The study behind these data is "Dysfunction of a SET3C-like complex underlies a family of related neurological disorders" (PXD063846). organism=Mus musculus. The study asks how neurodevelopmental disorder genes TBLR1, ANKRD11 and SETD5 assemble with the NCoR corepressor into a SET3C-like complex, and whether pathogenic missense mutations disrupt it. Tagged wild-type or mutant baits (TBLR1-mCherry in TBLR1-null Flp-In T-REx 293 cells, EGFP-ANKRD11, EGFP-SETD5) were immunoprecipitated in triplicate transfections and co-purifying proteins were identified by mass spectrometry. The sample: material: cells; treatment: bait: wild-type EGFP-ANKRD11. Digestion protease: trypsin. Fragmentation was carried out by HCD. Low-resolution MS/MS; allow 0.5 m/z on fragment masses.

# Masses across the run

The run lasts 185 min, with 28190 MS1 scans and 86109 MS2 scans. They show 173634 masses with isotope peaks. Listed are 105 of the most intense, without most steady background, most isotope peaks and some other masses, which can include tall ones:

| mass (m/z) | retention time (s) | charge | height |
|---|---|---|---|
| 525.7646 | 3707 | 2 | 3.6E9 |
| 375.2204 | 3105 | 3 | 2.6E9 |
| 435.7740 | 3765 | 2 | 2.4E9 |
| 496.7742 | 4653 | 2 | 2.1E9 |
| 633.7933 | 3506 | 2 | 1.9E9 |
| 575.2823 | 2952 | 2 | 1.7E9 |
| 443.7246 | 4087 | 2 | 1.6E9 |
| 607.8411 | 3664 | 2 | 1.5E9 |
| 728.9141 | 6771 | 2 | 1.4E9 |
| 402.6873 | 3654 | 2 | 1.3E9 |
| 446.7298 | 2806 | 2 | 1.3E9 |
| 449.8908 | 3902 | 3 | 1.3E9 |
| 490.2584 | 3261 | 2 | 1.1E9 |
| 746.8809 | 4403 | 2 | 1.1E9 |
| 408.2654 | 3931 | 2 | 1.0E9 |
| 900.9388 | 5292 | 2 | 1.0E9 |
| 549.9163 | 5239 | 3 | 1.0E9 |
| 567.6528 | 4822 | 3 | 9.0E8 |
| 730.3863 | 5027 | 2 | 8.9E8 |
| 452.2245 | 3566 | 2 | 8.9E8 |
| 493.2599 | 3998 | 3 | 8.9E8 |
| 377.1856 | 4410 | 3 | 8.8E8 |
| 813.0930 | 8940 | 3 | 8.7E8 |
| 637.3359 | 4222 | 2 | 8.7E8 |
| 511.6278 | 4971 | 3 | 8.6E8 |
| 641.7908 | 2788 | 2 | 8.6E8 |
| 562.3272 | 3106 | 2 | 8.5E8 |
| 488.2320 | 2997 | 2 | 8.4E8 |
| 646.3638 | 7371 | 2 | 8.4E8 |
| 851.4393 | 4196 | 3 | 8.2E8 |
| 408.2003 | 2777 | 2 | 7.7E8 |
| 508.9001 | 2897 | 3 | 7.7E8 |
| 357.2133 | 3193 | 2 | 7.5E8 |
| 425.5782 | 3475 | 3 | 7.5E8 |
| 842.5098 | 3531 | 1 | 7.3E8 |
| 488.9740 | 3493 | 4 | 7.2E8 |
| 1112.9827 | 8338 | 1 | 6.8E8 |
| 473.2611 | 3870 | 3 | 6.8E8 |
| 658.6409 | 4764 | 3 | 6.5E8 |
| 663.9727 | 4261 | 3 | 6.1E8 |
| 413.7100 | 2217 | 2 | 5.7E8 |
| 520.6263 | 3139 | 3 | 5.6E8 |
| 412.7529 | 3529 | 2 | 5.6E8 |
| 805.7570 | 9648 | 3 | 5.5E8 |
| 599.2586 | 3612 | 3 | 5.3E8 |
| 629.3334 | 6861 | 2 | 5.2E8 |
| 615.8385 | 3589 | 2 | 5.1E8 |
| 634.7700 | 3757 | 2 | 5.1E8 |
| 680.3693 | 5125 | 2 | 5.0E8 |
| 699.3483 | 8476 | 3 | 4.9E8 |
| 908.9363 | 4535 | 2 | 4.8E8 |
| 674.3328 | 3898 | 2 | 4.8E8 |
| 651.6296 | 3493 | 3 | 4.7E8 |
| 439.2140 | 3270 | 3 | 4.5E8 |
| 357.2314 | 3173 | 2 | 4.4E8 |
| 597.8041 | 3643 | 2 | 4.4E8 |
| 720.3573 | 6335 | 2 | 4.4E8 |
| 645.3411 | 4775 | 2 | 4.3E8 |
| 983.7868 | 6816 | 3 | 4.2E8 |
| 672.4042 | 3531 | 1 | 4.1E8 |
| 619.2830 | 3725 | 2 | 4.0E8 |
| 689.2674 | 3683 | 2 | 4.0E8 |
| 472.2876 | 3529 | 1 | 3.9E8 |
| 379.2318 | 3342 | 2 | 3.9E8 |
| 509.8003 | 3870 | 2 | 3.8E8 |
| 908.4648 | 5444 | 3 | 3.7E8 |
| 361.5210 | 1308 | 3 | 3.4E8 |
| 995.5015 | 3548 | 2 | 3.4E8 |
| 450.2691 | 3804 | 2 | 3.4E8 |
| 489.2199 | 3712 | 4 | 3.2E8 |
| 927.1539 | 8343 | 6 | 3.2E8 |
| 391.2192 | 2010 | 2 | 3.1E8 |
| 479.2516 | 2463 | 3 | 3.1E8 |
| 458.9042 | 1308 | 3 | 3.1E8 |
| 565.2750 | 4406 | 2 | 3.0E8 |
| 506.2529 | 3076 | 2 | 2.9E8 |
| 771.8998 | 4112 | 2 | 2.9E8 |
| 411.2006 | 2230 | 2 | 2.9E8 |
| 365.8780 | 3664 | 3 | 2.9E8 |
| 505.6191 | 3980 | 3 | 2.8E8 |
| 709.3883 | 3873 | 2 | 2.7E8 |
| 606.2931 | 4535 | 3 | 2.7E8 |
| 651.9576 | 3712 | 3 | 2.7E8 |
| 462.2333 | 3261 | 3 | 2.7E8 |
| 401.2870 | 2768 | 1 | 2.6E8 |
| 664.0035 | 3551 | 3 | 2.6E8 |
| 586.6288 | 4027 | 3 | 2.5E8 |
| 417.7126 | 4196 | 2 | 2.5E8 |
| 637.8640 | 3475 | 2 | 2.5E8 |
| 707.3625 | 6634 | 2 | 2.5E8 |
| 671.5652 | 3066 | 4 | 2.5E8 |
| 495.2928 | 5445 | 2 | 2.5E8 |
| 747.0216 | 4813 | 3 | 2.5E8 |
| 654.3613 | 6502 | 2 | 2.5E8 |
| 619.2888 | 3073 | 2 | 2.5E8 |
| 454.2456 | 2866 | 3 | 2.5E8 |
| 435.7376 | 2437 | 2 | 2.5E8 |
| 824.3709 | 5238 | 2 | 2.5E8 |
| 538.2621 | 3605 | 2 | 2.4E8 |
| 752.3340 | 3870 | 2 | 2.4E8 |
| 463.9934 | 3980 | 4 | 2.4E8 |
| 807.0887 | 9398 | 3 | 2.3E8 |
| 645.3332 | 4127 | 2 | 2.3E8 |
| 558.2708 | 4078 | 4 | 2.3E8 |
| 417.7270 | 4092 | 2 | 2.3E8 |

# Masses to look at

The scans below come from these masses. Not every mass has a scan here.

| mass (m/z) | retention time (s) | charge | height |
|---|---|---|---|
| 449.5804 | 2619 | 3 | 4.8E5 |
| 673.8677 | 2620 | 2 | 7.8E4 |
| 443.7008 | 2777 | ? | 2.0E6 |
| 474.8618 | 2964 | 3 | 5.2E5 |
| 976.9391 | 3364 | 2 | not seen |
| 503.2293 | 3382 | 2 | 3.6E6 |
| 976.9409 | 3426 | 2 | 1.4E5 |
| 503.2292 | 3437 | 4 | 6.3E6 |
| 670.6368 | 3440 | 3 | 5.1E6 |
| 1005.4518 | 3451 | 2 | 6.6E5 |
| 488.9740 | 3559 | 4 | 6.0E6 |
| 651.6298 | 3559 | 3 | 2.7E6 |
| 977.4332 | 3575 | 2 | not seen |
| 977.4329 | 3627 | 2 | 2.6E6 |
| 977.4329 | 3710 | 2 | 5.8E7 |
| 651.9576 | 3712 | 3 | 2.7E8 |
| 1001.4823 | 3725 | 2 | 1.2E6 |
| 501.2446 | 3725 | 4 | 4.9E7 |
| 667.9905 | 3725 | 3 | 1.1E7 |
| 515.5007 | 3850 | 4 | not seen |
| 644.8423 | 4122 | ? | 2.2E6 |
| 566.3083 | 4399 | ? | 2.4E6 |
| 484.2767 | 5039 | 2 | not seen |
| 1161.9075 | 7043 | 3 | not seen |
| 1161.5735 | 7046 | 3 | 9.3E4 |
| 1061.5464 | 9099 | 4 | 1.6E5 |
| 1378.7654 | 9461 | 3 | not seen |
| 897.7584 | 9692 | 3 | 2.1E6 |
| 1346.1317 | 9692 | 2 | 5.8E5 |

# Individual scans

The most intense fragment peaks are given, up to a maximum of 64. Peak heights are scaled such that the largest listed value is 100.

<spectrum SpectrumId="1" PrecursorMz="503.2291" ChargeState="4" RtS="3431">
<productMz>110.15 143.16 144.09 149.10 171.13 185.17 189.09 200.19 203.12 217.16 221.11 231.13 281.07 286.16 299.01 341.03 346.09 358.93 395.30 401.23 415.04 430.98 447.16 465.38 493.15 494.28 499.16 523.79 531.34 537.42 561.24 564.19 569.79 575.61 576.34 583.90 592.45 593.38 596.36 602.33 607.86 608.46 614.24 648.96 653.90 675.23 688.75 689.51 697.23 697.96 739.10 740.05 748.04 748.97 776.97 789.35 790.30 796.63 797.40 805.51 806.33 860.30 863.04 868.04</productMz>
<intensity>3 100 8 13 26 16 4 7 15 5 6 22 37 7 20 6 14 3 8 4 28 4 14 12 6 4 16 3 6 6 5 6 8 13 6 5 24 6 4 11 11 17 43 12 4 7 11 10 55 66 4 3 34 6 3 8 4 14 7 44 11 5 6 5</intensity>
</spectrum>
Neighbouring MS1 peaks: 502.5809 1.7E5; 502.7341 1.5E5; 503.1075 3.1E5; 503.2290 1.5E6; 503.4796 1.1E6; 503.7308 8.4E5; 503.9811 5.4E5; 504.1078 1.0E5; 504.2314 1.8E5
Peptide call: GLDDDTPLHDAANNGH[Carbamidomethyl]YK (about even, 50%) / GLDDDTPLHDAANNGHYK[Carbamidomethyl] (less likely, 20%)
Marked peaks under the best match:
* 561.24 = y4
* 281.07 = y4^2
* 675.23 = y5
* 789.35 = y6
* 860.30 = y7
* 523.79 = y9^2
* 592.45 = y10^2
* 648.96 = y11^2
* 697.23 = y12^2
* 465.38 = y12^3
* 748.04 = y13^2
* 805.51 = y14^2
* 863.04 = y15^2
* 614.24 = y16^3
* 171.13 = b2
* 286.16 = b3
* 401.23 = b4
* 602.33 = b12-H2O^2
* 143.16 = a2
* 575.61 = b11^2 or y15^3
* 110.15 = imm H
* 790.30 = y6 13C

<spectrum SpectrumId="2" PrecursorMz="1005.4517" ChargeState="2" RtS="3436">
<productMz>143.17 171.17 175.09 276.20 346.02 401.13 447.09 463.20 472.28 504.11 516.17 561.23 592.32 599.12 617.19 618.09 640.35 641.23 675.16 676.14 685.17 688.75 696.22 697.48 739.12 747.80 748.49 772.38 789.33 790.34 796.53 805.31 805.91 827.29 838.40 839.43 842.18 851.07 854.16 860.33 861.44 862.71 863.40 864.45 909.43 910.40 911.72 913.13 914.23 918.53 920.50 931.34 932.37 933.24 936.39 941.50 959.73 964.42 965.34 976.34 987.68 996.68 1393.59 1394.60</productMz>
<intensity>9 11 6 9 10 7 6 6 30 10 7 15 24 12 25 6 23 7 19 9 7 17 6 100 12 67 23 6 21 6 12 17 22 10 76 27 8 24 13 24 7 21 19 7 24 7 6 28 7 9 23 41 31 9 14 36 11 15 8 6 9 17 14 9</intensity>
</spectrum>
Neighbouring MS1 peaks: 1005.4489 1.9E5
Peptide call: GLDDDTPLHDAANNGH[Carbamidomethyl]YK (more likely than not, 70%)
Marked peaks:
* 504.11 = y3
* 561.23 = y4
* 675.16 = y5
* 789.33 = y6
* 860.33 = y7
* 931.34 = y8
* 592.32 = y10^2
* 1393.59 = y12
* 697.48 = y12^2
* 747.80 = y13^2
* 805.31 = y14^2
* 920.50 = y16^2
* 171.17 = b2
* 401.13 = b4
* 516.17 = b5
* 617.19 = b6
* 827.29 = b8
* 964.42 = b9
* 772.38 = y6-NH3
* 599.12 = b6-H2O
* 696.22 = b7-H2O
* 143.17 = a2
* 936.39 = a9
* 996.68 = prec-H2O^2
* 618.09 = b6 13C
* 676.14 = y5 13C
* 790.34 = y6 13C
* 861.44 = y7 13C
* 932.37 = y8 13C
* 965.34 = b9 13C
* 1394.60 = y12 13C

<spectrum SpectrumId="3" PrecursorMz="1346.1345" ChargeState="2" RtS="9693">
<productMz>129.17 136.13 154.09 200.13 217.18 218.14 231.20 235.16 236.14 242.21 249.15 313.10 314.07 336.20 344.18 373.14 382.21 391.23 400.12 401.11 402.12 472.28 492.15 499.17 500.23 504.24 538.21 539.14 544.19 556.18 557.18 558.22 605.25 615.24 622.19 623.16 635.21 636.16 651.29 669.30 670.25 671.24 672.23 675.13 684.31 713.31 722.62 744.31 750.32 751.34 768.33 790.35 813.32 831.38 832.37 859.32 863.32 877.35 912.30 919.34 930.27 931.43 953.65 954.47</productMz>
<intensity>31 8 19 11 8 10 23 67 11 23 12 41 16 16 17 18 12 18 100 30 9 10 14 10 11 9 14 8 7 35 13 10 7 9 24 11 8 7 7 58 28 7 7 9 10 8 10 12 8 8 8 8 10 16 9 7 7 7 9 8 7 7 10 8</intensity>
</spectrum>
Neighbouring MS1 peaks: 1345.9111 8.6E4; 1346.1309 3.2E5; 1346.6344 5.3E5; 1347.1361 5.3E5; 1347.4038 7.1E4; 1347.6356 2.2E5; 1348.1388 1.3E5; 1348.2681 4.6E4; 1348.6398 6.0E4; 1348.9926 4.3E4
Peptide call: TELKPDFFDPASIMDESVLGVSM[Oxidation]F (almost certain, 99%)
Marked peaks:
* 313.10 = y2
* 400.12 = y3
* 499.17 = y4
* 556.18 = y5
* 669.30 = y6
* 768.33 = y7
* 231.20 = b2
* 344.18 = b3
* 472.28 = b4
* 684.31 = b6
* 831.38 = b7
* 538.21 = y5-H2O
* 651.29 = y6-H2O
* 750.32 = y7-H2O
* 813.32 = b7-H2O
* 401.11 = y3 13C
* 557.18 = y5 13C
* 670.25 = y6 13C
* 832.37 = b7 13C

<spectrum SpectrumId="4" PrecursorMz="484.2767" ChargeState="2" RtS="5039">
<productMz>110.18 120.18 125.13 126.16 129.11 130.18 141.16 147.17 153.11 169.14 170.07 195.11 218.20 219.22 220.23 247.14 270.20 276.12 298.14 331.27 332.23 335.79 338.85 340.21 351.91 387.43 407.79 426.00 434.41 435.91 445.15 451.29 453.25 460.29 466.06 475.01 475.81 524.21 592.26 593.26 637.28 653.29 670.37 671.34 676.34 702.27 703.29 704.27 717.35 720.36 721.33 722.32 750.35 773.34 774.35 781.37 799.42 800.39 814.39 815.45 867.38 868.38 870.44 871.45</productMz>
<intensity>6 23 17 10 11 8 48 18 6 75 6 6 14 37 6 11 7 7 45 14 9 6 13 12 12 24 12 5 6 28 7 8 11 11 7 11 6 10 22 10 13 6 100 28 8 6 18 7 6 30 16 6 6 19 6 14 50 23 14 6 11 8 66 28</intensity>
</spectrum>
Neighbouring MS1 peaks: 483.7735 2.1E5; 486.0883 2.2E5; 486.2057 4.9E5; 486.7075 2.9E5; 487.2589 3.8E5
Peptide call: PAEPLELAK (almost certain, 99%)
Marked peaks:
* 147.17 = y1
* 218.20 = y2
* 331.27 = y3
* 460.29 = y4
* 670.37 = y6
* 335.79 = y6^2
* 799.42 = y7
* 870.44 = y8
* 435.91 = y8^2
* 169.14 = b2
* 298.14 = b3
* 637.28 = b6
* 750.35 = b7
* 129.11 = y1-H2O
* 141.16 = a2
* 270.20 = a3
* 671.34 = y6 13C
* 800.39 = y7 13C
* 871.45 = y8 13C

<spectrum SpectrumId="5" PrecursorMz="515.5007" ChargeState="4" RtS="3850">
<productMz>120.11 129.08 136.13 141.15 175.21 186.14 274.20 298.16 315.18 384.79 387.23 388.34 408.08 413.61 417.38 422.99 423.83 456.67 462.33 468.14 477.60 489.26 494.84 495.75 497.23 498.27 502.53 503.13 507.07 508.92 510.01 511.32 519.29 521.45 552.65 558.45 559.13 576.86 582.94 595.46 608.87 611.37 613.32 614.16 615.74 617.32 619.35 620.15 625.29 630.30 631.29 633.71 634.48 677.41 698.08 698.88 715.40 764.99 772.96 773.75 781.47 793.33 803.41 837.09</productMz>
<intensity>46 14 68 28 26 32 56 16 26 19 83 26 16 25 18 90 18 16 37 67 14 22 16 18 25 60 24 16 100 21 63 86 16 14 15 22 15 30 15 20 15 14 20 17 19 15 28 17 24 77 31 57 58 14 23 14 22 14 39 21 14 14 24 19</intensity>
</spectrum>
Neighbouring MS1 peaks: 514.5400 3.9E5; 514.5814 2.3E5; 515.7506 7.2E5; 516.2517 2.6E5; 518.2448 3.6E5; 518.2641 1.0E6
Peptide call: K[Carbamidomethyl]EPFFHGHDNYDQLVR (about even, 60%) / [Carbamidomethyl]-KEPFFHGHDNYDQLVR (less likely, 25%) / KE[Carbamidomethyl]PFFHGHDNYDQLVR (less likely, 5%)
Marked peaks under the best match:
* 175.21 = y1
* 274.20 = y2
* 387.23 = y3
* 630.30 = y5
* 793.33 = y6
* 608.87 = y10^2
* 677.41 = y11^2
* 315.18 = b2
* 519.29 = b8^2
* 576.86 = b9^2
* 633.71 = b10^2
* 422.99 = b10^3
* 715.40 = b11^2
* 772.96 = b12^2
* 837.09 = b13^2
* 613.32 = y5-NH3
* 298.16 = b2-NH3
* 511.32 = prec-H2O^4
* 120.11 = imm F
* 136.13 = imm Y
* 388.34 = y3 13C
* 631.29 = y5 13C

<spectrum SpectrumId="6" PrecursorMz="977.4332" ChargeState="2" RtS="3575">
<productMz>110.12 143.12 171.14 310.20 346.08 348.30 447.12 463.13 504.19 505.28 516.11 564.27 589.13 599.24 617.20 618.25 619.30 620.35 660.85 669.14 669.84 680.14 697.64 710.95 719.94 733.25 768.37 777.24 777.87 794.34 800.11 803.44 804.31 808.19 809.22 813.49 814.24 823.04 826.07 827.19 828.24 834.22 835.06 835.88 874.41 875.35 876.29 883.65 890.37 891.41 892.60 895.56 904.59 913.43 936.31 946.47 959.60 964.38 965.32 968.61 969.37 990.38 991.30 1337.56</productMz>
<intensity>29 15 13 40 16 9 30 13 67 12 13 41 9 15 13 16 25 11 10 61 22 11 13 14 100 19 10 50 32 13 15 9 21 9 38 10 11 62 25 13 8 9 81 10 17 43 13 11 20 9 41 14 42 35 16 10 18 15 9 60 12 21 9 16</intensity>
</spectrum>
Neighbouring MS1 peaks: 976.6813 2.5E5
Peptide call: GLDDDTPLHDAANN[Deamidated]GHYK (highly likely, 95%) / GLDDDTPLHDAAN[Deamidated]NGHYK (less likely, 5%)
Marked peaks under the best match:
* 310.20 = y2
* 447.12 = y3
* 504.19 = y4
* 619.30 = y5
* 733.25 = y6
* 804.31 = y7
* 875.35 = y8
* 990.38 = y9
* 564.27 = y10^2
* 1337.56 = y12
* 669.14 = y12^2
* 719.94 = y13^2
* 777.24 = y14^2
* 835.06 = y15^2
* 892.60 = y16^2
* 171.14 = b2
* 516.11 = b5
* 617.20 = b6
* 964.38 = b9
* 823.04 = b16^2
* 904.59 = b17^2
* 599.24 = b6-H2O
* 946.47 = b9-H2O
* 143.12 = a2
* 589.13 = a6
* 968.61 = prec-H2O^2
* 110.12 = imm H
* 505.28 = y4 13C
* 620.35 = y5 13C
* 876.29 = y8 13C
* 965.32 = b9 13C
* 991.30 = y9 13C

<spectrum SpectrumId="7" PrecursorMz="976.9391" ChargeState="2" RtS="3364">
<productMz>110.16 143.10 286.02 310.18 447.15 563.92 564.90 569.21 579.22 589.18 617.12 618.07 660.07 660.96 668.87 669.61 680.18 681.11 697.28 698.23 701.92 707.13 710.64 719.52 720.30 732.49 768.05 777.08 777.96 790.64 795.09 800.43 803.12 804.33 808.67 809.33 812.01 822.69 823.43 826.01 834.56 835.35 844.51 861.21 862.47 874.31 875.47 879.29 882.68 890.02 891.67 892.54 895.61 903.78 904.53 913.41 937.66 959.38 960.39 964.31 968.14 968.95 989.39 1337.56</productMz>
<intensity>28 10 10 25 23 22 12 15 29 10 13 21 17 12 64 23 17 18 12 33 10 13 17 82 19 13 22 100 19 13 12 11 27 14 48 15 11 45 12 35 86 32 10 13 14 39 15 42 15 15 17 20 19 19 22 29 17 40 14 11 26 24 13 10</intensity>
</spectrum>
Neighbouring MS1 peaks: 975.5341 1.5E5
Compared with scan 6, this peptide measures about 0.99 Da lighter. The peaks in common include that scan's b9, b16^2, y2, y3, y10^2, y12^2, y13^2 and y14^2.
Peptide call: GLDDDTPLHDAANNGHYK (almost certain, 99%)
Marked peaks:
* 310.18 = y2
* 447.15 = y3
* 618.07 = y5
* 732.49 = y6
* 803.12 = y7
* 874.31 = y8
* 989.39 = y9
* 563.92 = y10^2
* 668.87 = y12^2
* 719.52 = y13^2
* 777.08 = y14^2
* 834.56 = y15^2
* 286.02 = b3
* 617.12 = b6
* 964.31 = b9
* 822.69 = b16^2
* 809.33 = b8-H2O
* 143.10 = a2
* 589.18 = a6
* 968.14 = prec-H2O^2
* 110.16 = imm H
* 875.47 = y8 13C

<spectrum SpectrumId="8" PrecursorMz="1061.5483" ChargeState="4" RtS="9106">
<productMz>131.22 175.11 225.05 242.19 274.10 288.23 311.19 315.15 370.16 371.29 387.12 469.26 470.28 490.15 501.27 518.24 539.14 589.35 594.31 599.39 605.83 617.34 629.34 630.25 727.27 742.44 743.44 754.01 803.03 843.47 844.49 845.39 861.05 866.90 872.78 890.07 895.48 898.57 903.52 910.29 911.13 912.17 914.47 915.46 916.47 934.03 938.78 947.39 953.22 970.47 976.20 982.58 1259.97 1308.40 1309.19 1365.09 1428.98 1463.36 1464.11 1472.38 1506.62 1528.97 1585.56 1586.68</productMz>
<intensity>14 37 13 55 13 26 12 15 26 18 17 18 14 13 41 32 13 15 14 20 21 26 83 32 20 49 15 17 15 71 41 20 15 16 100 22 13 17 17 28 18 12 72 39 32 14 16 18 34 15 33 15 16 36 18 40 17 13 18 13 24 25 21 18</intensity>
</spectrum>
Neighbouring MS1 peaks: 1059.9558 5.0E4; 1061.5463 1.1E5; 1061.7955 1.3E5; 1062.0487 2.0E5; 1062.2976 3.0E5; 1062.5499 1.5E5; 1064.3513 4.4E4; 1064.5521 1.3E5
Peptide call: LQQVLQM[Oxidation]ESHIQSTSDRIQFNDLQSLLC[Carbamidomethyl]ATLQNVLR (almost certain, 99%)
Marked peaks:
* 175.11 = y1
* 288.23 = y2
* 387.12 = y3
* 501.27 = y4
* 629.34 = y5
* 315.15 = y5^2
* 742.44 = y6
* 843.47 = y7
* 914.47 = y8
* 594.31 = y10^2
* 242.19 = b2
* 370.16 = b3
* 469.26 = b4
* 605.83 = b10^2
* 1308.40 = b22^2
* 1365.09 = b23^2
* 910.29 = b23^3
* 1428.98 = b24^2
* 953.22 = b24^3
* 1472.38 = b25^2
* 1528.97 = b26^2
* 225.05 = b2-NH3
* 1463.36 = b25-H2O^2
* 872.78 = b22^3 or y15^2
* 1585.56 = b27^2 or y27^2
* 630.25 = y5 13C
* 743.44 = y6 13C
* 844.49 = y7 13C
* 915.46 = y8 13C

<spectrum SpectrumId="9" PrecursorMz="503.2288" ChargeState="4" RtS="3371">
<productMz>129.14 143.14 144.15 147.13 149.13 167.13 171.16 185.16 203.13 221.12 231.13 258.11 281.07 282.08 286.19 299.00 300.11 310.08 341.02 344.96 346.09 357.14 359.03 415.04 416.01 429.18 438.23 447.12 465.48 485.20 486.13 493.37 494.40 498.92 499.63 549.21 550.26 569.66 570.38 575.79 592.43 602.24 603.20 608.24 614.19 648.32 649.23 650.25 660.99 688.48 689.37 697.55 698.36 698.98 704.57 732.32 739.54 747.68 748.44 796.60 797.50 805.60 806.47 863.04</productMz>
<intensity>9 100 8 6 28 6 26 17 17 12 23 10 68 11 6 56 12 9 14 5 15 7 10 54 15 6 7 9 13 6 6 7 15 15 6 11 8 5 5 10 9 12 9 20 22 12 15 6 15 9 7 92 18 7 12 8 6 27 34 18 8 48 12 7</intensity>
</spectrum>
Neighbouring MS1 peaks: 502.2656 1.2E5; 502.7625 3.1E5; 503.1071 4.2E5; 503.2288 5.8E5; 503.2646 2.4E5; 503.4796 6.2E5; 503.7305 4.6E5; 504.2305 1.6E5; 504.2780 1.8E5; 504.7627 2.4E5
Compared with scan 7, this peptide measures about 57.02 Da heavier. Recurring here: that scan's b3, y2, y3 and y6. Moved by the same mass, divided by the ion's charge: scan 7's y10^2 to 592.43, y12^2 to 697.55, y14^2 to 805.60, y15^2 to 863.04.
Peptide call: GLDDDTPLH[Carbamidomethyl]DAANNGHYK (about even, 50%) / GLDDDTPLHD[Carbamidomethyl]AANNGHYK (less likely, 10%) / GLDDDTPLHDAANNGH[Carbamidomethyl]YK (less likely, 5%)
Marked peaks under the best match:
* 147.13 = y1
* 310.08 = y2
* 447.12 = y3
* 732.32 = y6
* 592.43 = y10^2
* 649.23 = y11^2
* 697.55 = y12^2
* 465.48 = y12^3
* 805.60 = y14^2
* 863.04 = y15^2
* 575.79 = y15^3
* 614.19 = y16^3
* 171.16 = b2
* 286.19 = b3
* 129.14 = y1-H2O
* 429.18 = y3-H2O
* 143.14 = a2
* 258.11 = a3

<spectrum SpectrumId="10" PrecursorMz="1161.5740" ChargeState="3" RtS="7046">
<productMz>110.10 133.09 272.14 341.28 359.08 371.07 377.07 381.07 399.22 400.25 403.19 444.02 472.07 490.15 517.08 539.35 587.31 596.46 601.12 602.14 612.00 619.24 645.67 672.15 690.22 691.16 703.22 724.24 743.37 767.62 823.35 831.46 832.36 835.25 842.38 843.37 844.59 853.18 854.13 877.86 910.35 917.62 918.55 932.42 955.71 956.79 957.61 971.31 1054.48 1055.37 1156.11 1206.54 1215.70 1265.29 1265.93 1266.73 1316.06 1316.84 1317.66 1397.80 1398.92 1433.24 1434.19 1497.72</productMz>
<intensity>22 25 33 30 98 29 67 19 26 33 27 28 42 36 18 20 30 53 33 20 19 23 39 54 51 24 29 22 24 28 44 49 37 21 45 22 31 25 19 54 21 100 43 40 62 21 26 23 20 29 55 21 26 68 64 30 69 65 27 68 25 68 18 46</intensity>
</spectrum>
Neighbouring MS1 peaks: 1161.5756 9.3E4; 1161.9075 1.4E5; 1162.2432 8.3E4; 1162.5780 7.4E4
Peptide call: ESC[Carbamidomethyl]LEAYTGIVQGLKGDQENVHPDVMLVQPR (almost certain, 99%)
Marked peaks:
* 272.14 = y2
* 400.25 = y3
* 743.37 = y6
* 842.38 = y7
* 957.61 = y8
* 1054.48 = y9
* 596.46 = y10^2
* 703.22 = y12^2
* 767.62 = y13^2
* 831.46 = y14^2
* 917.62 = y16^2
* 1265.29 = y23^2
* 1316.06 = y24^2
* 877.86 = y24^3
* 955.71 = y26^3
* 1497.72 = y27^2
* 377.07 = b3
* 490.15 = b4
* 619.24 = b5
* 690.22 = b6
* 853.18 = b7
* 359.08 = b3-H2O
* 472.07 = b4-H2O
* 601.12 = b5-H2O
* 672.15 = b6-H2O
* 835.25 = b7-H2O
* 110.10 = imm H
* 691.16 = b6 13C
* 843.37 = y7 13C

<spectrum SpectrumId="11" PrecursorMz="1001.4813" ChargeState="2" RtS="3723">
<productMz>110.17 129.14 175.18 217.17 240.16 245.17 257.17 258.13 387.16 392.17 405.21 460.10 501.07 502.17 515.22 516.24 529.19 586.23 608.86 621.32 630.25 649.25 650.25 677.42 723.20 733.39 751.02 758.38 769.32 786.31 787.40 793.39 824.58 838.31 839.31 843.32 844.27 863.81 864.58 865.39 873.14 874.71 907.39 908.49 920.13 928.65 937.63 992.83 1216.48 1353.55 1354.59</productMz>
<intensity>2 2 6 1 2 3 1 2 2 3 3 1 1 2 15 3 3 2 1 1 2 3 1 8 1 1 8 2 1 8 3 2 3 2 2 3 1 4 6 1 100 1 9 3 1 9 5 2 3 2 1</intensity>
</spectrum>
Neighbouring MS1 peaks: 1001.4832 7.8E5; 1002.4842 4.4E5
Peptide call: KEPFFHGHDNYDQLVR (almost certain, 99%)
Marked peaks:
* 175.18 = y1
* 387.16 = y3
* 515.22 = y4
* 630.25 = y5
* 793.39 = y6
* 907.39 = y7
* 1216.48 = y10
* 1353.55 = y11
* 677.42 = y11^2
* 751.02 = y12^2
* 824.58 = y13^2
* 873.14 = y14^2
* 937.63 = y15^2
* 502.17 = b4
* 649.25 = b5
* 786.31 = b6
* 843.32 = b7
* 863.81 = y14-H2O^2
* 928.65 = y15-H2O^2
* 769.32 = b6-NH3
* 516.24 = y4 13C
* 650.25 = b5 13C
* 787.40 = b6 13C
* 844.27 = b7 13C
* 908.49 = y7 13C

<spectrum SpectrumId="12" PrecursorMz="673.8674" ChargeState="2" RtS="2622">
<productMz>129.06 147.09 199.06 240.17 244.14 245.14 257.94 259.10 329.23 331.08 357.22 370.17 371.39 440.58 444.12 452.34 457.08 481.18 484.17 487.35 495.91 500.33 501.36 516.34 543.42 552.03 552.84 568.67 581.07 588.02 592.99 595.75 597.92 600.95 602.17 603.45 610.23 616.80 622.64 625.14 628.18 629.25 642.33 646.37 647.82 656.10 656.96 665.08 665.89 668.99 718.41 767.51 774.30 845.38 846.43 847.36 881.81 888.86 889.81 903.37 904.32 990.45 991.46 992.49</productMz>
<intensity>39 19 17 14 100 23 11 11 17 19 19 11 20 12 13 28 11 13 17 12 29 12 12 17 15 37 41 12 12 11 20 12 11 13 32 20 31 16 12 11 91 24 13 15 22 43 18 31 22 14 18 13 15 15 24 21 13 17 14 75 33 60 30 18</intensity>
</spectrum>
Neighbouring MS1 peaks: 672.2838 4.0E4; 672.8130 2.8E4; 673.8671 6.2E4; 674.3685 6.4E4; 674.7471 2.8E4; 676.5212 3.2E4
Peptide call: SGVISGGASDLK[Carbamidomethyl]AK (more likely than not, 70%)
Marked peaks:
* 147.09 = y1
* 516.34 = y4
* 718.41 = y6
* 846.43 = y8
* 903.37 = y9
* 452.34 = y9^2
* 990.45 = y10
* 495.91 = y10^2
* 602.17 = y12^2
* 244.14 = b3
* 357.22 = b4
* 444.12 = b5
* 501.36 = b6
* 129.06 = y1-H2O
* 329.23 = a4
* 665.08 = prec-H2O^2
* 904.32 = y9 13C
* 991.46 = y10 13C

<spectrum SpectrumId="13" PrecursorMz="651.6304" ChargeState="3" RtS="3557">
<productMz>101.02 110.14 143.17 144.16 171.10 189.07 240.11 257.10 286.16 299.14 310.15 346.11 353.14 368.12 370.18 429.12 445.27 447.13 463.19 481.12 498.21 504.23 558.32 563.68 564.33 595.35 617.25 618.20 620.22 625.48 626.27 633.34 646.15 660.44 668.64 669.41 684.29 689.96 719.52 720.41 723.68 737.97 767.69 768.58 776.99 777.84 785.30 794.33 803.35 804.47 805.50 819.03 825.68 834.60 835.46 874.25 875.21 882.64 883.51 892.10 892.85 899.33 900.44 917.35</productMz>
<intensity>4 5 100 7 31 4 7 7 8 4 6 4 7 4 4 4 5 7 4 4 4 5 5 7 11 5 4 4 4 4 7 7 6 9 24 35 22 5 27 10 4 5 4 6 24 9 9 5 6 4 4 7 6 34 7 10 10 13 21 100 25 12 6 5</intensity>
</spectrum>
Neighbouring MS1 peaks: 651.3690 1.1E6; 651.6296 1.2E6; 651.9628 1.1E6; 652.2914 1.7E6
The same neutral mass as scan 7, in a different charge state, but 3 min later. Recurring here: scan 7's y3, y5, y7, y8, y10^2, y13^2, y14^2 and y15^2.
Peptide call: GLDDDTPLHDAANNGHYK (almost certain, 99%)
Marked peaks:
* 310.15 = y2
* 447.13 = y3
* 504.23 = y4
* 618.20 = y5
* 803.35 = y7
* 874.25 = y8
* 563.68 = y10^2
* 620.22 = y11^2
* 719.52 = y13^2
* 776.99 = y14^2
* 834.60 = y15^2
* 892.10 = y16^2
* 171.10 = b2
* 286.16 = b3
* 617.25 = b6
* 785.30 = y7-H2O
* 498.21 = b5-H2O
* 143.17 = a2
* 668.64 = b13^2 or y12^2
* 110.14 = imm H
* 804.47 = y7 13C

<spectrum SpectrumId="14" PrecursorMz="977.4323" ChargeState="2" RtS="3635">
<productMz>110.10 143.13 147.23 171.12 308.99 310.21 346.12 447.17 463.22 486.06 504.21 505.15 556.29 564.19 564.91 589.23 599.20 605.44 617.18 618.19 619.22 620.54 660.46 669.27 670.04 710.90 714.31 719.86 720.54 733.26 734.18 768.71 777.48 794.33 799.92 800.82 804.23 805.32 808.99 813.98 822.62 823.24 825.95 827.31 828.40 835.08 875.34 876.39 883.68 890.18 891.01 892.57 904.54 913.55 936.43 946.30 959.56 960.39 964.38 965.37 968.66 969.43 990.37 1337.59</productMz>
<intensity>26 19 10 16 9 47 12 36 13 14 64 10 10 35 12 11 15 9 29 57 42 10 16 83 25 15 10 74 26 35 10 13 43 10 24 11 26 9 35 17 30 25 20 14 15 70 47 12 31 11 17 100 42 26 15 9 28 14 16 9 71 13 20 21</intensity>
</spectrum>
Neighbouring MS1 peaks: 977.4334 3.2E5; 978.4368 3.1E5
Same precursor as scan 6. Recurring here: scan 6's y9, y10^2, y12, y12^2, y13^2, y14^2, y15^2 and y16^2.
Peptide call: GLDDDTPLHDAANN[Deamidated]GHYK (more likely than not, 80%) / GLDDDTPLHDAAN[Deamidated]NGHYK (less likely, 15%)
Marked peaks under the best match:
* 310.21 = y2
* 447.17 = y3
* 504.21 = y4
* 733.26 = y6
* 804.23 = y7
* 875.34 = y8
* 990.37 = y9
* 564.19 = y10^2
* 1337.59 = y12
* 669.27 = y12^2
* 719.86 = y13^2
* 777.48 = y14^2
* 835.08 = y15^2
* 892.57 = y16^2
* 171.12 = b2
* 617.18 = b6
* 714.31 = b7
* 827.31 = b8
* 964.38 = b9
* 904.54 = b17^2
* 710.90 = y13-H2O^2
* 825.95 = y15-H2O^2
* 599.20 = b6-H2O
* 946.30 = b9-H2O
* 143.13 = a2
* 589.23 = a6
* 936.43 = a9
* 968.66 = prec-H2O^2
* 110.10 = imm H
* 505.15 = y4 13C
* 734.18 = y6 13C
* 805.32 = y7 13C
* 876.39 = y8 13C
* 965.37 = b9 13C

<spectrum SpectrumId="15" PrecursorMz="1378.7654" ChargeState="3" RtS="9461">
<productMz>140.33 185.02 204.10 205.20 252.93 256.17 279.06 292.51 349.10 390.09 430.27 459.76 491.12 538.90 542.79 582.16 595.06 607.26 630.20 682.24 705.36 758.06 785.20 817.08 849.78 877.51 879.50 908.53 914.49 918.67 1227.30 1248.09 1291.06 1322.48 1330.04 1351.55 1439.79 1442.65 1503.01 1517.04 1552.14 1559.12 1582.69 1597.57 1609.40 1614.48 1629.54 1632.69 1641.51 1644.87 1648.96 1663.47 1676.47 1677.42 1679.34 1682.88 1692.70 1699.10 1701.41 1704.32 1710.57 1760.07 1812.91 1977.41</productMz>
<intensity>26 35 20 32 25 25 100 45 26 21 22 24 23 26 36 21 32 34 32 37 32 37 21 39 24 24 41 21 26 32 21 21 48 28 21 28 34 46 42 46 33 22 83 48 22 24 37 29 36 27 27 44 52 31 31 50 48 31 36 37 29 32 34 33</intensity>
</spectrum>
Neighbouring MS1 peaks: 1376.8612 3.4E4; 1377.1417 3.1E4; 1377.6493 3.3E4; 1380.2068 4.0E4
Peptide call: no peptide assigned

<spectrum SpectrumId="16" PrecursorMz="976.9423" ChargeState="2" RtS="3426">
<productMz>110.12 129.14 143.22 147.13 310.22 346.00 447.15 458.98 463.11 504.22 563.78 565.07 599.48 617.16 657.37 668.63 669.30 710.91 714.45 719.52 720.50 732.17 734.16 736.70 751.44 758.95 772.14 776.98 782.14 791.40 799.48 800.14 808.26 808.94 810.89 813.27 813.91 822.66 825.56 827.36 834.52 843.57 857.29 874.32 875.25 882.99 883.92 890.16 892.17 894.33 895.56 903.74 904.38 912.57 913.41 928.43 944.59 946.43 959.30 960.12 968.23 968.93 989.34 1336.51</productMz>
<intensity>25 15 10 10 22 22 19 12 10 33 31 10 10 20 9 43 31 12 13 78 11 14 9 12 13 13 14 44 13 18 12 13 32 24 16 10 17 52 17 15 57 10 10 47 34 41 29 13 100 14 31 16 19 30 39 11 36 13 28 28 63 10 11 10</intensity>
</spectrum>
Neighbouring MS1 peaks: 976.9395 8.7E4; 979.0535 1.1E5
Same neutral mass as scan 13, in a different charge state, but 2 min earlier. Shared peaks include that scan's y3, y4, y8, y10^2, y13^2, y14^2, y15^2 and y16^2.
Peptide call: GLDDDTPLHDAANNGHYK (almost certain, 99%)
Marked peaks:
* 147.13 = y1
* 310.22 = y2
* 447.15 = y3
* 504.22 = y4
* 732.17 = y6
* 874.32 = y8
* 989.34 = y9
* 563.78 = y10^2
* 1336.51 = y12
* 669.30 = y12^2
* 719.52 = y13^2
* 776.98 = y14^2
* 834.52 = y15^2
* 892.17 = y16^2
* 617.16 = b6
* 827.36 = b8
* 822.66 = b16^2
* 129.14 = y1-H2O
* 857.29 = y8-NH3
* 946.43 = b9-H2O
* 143.22 = a2
* 799.48 = a8
* 714.45 = b7 or y6-H2O
* 968.23 = prec-H2O^2
* 110.12 = imm H
* 875.25 = y8 13C

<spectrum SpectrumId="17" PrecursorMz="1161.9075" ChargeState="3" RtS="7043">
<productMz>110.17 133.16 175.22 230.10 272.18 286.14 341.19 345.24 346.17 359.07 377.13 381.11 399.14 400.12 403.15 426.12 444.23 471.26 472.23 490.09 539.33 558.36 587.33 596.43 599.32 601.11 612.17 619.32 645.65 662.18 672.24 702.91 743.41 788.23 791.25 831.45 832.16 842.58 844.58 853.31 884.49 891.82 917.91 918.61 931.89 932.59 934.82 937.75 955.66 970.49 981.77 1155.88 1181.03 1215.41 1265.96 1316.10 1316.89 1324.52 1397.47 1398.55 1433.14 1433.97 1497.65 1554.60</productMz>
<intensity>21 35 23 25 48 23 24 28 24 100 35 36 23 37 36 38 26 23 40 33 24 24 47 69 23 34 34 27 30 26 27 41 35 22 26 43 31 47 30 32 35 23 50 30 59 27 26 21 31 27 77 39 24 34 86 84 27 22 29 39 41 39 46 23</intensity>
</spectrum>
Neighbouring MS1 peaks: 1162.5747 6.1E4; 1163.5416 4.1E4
Peptide call: ESC[Carbamidomethyl]LEAYTGIVQGLKGDQENVHPDVMLVQPR at M+1 (less likely, 25%) / ESC[Carbamidomethyl]LEAYTGIVQGLKGDQEN[Deamidated]VHPDVMLVQPR (less likely, 25%) / ESC[Carbamidomethyl]LEAYTGIVQGLKGDQ[Deamidated]ENVHPDVMLVQPR (less likely, 20%) / ESC[Carbamidomethyl]LEAYTGIVQ[Deamidated]GLKGDQENVHPDVMLVQPR (less likely, 10%)
Marked peaks under the best match:
* 175.22 = y1
* 272.18 = y2
* 400.12 = y3
* 743.41 = y6
* 842.58 = y7
* 596.43 = y10^2
* 702.91 = y12^2
* 831.45 = y14^2
* 917.91 = y16^2
* 981.77 = y17^2
* 1316.10 = y24^2
* 1397.47 = y25^2
* 931.89 = y25^3
* 1433.14 = y26^2
* 955.66 = y26^3
* 1497.65 = y27^2
* 377.13 = b3
* 490.09 = b4
* 619.32 = b5
* 853.31 = b7
* 1215.41 = b22^2
* 359.07 = b3-H2O
* 472.23 = b4-H2O
* 672.24 = b6-H2O
* 1155.88 = prec-H2O^3
* 110.17 = imm H

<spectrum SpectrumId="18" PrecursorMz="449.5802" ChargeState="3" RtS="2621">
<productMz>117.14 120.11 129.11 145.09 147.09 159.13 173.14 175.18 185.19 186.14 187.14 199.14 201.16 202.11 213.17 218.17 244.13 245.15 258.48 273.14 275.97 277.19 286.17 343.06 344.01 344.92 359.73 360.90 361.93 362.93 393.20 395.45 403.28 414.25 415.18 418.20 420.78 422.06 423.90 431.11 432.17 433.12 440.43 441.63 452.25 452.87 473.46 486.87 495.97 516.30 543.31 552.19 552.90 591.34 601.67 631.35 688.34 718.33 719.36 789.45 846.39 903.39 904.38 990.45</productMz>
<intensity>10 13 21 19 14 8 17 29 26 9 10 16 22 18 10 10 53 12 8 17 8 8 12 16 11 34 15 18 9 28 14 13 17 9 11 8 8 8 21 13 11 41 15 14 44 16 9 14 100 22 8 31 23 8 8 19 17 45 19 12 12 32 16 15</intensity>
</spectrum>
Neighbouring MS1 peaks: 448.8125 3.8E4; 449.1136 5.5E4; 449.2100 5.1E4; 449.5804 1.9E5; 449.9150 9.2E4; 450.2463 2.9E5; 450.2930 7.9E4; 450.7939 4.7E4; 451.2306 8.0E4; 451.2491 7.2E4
Peptide call: SGVISGGASDLK[Carbamidomethyl]AK (highly likely, 90%)
Marked peaks:
* 147.09 = y1
* 218.17 = y2
* 403.28 = y3
* 516.30 = y4
* 631.35 = y5
* 718.33 = y6
* 359.73 = y6^2
* 789.45 = y7
* 395.45 = y7^2
* 846.39 = y8
* 423.90 = y8^2
* 903.39 = y9
* 452.25 = y9^2
* 990.45 = y10
* 495.97 = y10^2
* 552.19 = y11^2
* 601.67 = y12^2
* 145.09 = b2
* 244.13 = b3
* 129.11 = y1-H2O
* 543.31 = y11-H2O^2
* 719.36 = y6 13C
* 904.38 = y9 13C

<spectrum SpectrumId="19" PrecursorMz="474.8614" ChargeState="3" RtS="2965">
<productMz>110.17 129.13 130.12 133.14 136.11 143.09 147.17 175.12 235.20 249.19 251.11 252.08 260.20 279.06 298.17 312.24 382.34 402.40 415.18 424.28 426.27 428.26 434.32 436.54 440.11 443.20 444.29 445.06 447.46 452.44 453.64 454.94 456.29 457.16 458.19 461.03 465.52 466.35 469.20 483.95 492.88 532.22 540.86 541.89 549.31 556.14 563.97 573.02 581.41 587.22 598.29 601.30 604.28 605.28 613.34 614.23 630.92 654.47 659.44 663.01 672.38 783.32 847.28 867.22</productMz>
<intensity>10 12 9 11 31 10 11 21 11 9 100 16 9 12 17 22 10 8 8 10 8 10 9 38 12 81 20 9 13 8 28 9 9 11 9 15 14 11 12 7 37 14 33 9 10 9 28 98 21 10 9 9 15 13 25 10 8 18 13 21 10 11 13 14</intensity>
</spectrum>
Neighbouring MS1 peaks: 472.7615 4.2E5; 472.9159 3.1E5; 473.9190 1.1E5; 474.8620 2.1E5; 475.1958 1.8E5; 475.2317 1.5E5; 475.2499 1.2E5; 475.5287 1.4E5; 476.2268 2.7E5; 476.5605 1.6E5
Peptide call: DYC[Carbamidomethyl]HSM[Oxidation]GIMHR (almost certain, 99%)
Marked peaks:
* 175.12 = y1
* 312.24 = y2
* 443.20 = y3
* 613.34 = y5
* 424.28 = y7^2
* 492.88 = y8^2
* 573.02 = y9^2
* 654.47 = y10^2
* 436.54 = y10^3
* 279.06 = b2
* 867.22 = b7
* 434.32 = b7^2
* 426.27 = y3-NH3
* 415.18 = y7-H2O^2
* 483.95 = y8-H2O^2
* 251.11 = a2
* 469.20 = prec-H2O^3
* 110.17 = imm H
* 136.11 = imm Y
* 444.29 = y3 13C
* 614.23 = y5 13C

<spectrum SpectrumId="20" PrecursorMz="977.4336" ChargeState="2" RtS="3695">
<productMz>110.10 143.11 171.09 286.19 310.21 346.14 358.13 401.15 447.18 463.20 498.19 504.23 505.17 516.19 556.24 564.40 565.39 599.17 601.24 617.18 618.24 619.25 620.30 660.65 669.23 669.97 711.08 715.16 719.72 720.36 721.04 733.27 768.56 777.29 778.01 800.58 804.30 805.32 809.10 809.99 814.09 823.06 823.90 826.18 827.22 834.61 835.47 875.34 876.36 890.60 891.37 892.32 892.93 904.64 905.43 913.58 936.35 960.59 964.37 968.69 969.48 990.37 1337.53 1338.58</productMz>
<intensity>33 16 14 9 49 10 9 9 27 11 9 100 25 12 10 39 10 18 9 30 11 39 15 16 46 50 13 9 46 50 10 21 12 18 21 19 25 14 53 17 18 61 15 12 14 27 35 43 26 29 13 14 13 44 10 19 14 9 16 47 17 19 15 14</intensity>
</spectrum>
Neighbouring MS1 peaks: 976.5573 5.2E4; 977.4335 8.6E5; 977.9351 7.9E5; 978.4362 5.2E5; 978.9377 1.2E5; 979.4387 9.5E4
Same precursor as scan 6, but 2 min later. The peaks in common include scan 6's y8, y9, y10^2, y12, y12^2, y13^2, y14^2 and y16^2.
Peptide call: GLDDDTPLHDAANN[Deamidated]GHYK (highly likely, 90%) / GLDDDTPLHDAAN[Deamidated]NGHYK (less likely, 10%)
Marked peaks under the best match:
* 310.21 = y2
* 447.18 = y3
* 504.23 = y4
* 619.25 = y5
* 733.27 = y6
* 804.30 = y7
* 875.34 = y8
* 990.37 = y9
* 564.40 = y10^2
* 1337.53 = y12
* 669.23 = y12^2
* 719.72 = y13^2
* 777.29 = y14^2
* 892.32 = y16^2
* 171.09 = b2
* 286.19 = b3
* 401.15 = b4
* 516.19 = b5
* 617.18 = b6
* 827.22 = b8
* 964.37 = b9
* 823.06 = b16^2
* 601.24 = y5-H2O
* 498.19 = b5-H2O
* 599.17 = b6-H2O
* 143.11 = a2
* 936.35 = a9
* 968.69 = prec-H2O^2
* 110.10 = imm H
* 505.17 = y4 13C
* 618.24 = b6 13C
* 620.30 = y5 13C
* 805.32 = y7 13C
* 876.36 = y8 13C
* 1338.58 = y12 13C

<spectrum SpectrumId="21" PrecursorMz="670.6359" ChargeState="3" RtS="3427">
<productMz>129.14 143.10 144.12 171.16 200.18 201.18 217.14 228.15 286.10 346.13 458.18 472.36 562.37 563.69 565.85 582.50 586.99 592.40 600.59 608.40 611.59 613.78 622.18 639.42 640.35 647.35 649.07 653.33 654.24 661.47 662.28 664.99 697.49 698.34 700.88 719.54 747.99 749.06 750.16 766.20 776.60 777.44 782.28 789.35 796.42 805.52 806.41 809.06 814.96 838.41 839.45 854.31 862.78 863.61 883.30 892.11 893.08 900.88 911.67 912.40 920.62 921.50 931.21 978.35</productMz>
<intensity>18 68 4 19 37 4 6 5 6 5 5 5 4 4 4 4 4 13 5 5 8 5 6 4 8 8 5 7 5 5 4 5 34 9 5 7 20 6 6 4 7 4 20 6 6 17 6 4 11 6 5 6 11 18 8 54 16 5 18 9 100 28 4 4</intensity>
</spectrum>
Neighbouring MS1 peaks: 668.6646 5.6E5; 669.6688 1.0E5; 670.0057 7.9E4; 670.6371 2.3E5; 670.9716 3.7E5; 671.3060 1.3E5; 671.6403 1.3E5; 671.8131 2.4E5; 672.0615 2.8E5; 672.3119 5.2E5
Against scan 16, the neutral mass is about 57.02 Da heavier. Moved by the same mass, divided by the ion's charge: that scan's y6 to 789.35, y10^2 to 592.40, y12^2 to 697.49, y13^2 to 747.99, y14^2 to 805.52.
Peptide call: GLDDDTPLHDAANNGH[Carbamidomethyl]YK (about even, 60%)
Marked peaks:
* 789.35 = y6
* 592.40 = y10^2
* 697.49 = y12^2
* 747.99 = y13^2
* 805.52 = y14^2
* 862.78 = y15^2
* 920.62 = y16^2
* 171.16 = b2
* 286.10 = b3
* 129.14 = y1-H2O
* 911.67 = y16-H2O^2
* 143.10 = a2

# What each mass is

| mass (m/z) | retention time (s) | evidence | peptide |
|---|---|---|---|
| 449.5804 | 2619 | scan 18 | SGVISGGASDLK[Carbamidomethyl]AK |
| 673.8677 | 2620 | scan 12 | SGVISGGASDLK[Carbamidomethyl]AK (uncertain) |
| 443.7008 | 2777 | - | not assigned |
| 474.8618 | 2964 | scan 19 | DYC[Carbamidomethyl]HSM[Oxidation]GIMHR |
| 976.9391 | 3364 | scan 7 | GLDDDTPLHDAANNGHYK |
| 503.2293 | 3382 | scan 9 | GLDDDTPLH[Carbamidomethyl]DAANNGHYK (uncertain) |
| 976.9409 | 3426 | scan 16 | GLDDDTPLHDAANNGHYK |
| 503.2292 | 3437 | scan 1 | GLDDDTPLHDAANNGH[Carbamidomethyl]YK (only a guess) |
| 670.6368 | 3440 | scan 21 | GLDDDTPLHDAANNGH[Carbamidomethyl]YK (uncertain) |
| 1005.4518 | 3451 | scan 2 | GLDDDTPLHDAANNGH[Carbamidomethyl]YK (uncertain) |
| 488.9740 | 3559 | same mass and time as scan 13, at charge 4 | GLDDDTPLHDAANNGHYK |
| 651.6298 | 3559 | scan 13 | GLDDDTPLHDAANNGHYK |
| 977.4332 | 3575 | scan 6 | GLDDDTPLHDAANN[Deamidated]GHYK (site uncertain) |
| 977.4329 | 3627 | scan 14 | GLDDDTPLHDAANN[Deamidated]GHYK (site uncertain) |
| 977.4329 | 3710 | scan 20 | GLDDDTPLHDAANN[Deamidated]GHYK (site uncertain) |
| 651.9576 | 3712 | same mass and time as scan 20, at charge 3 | GLDDDTPLHDAANN[Deamidated]GHYK (site uncertain) |
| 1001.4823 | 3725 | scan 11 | KEPFFHGHDNYDQLVR |
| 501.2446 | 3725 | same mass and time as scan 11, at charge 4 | KEPFFHGHDNYDQLVR |
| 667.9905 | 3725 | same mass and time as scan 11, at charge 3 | KEPFFHGHDNYDQLVR |
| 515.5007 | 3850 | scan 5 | K[Carbamidomethyl]EPFFHGHDNYDQLVR (site uncertain) |
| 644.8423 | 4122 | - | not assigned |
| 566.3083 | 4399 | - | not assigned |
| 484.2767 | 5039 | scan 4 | PAEPLELAK |
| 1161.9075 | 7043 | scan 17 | ESC[Carbamidomethyl]LEAYTGIVQGLKGDQENVHPDVMLVQPR at M+1 (modification uncertain) |
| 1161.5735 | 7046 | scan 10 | ESC[Carbamidomethyl]LEAYTGIVQGLKGDQENVHPDVMLVQPR |
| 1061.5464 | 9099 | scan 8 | LQQVLQM[Oxidation]ESHIQSTSDRIQFNDLQSLLC[Carbamidomethyl]ATLQNVLR |
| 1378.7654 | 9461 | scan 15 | not assigned |
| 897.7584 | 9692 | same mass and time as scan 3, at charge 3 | TELKPDFFDPASIMDESVLGVSM[Oxidation]F |
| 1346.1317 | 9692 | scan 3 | TELKPDFFDPASIMDESVLGVSM[Oxidation]F |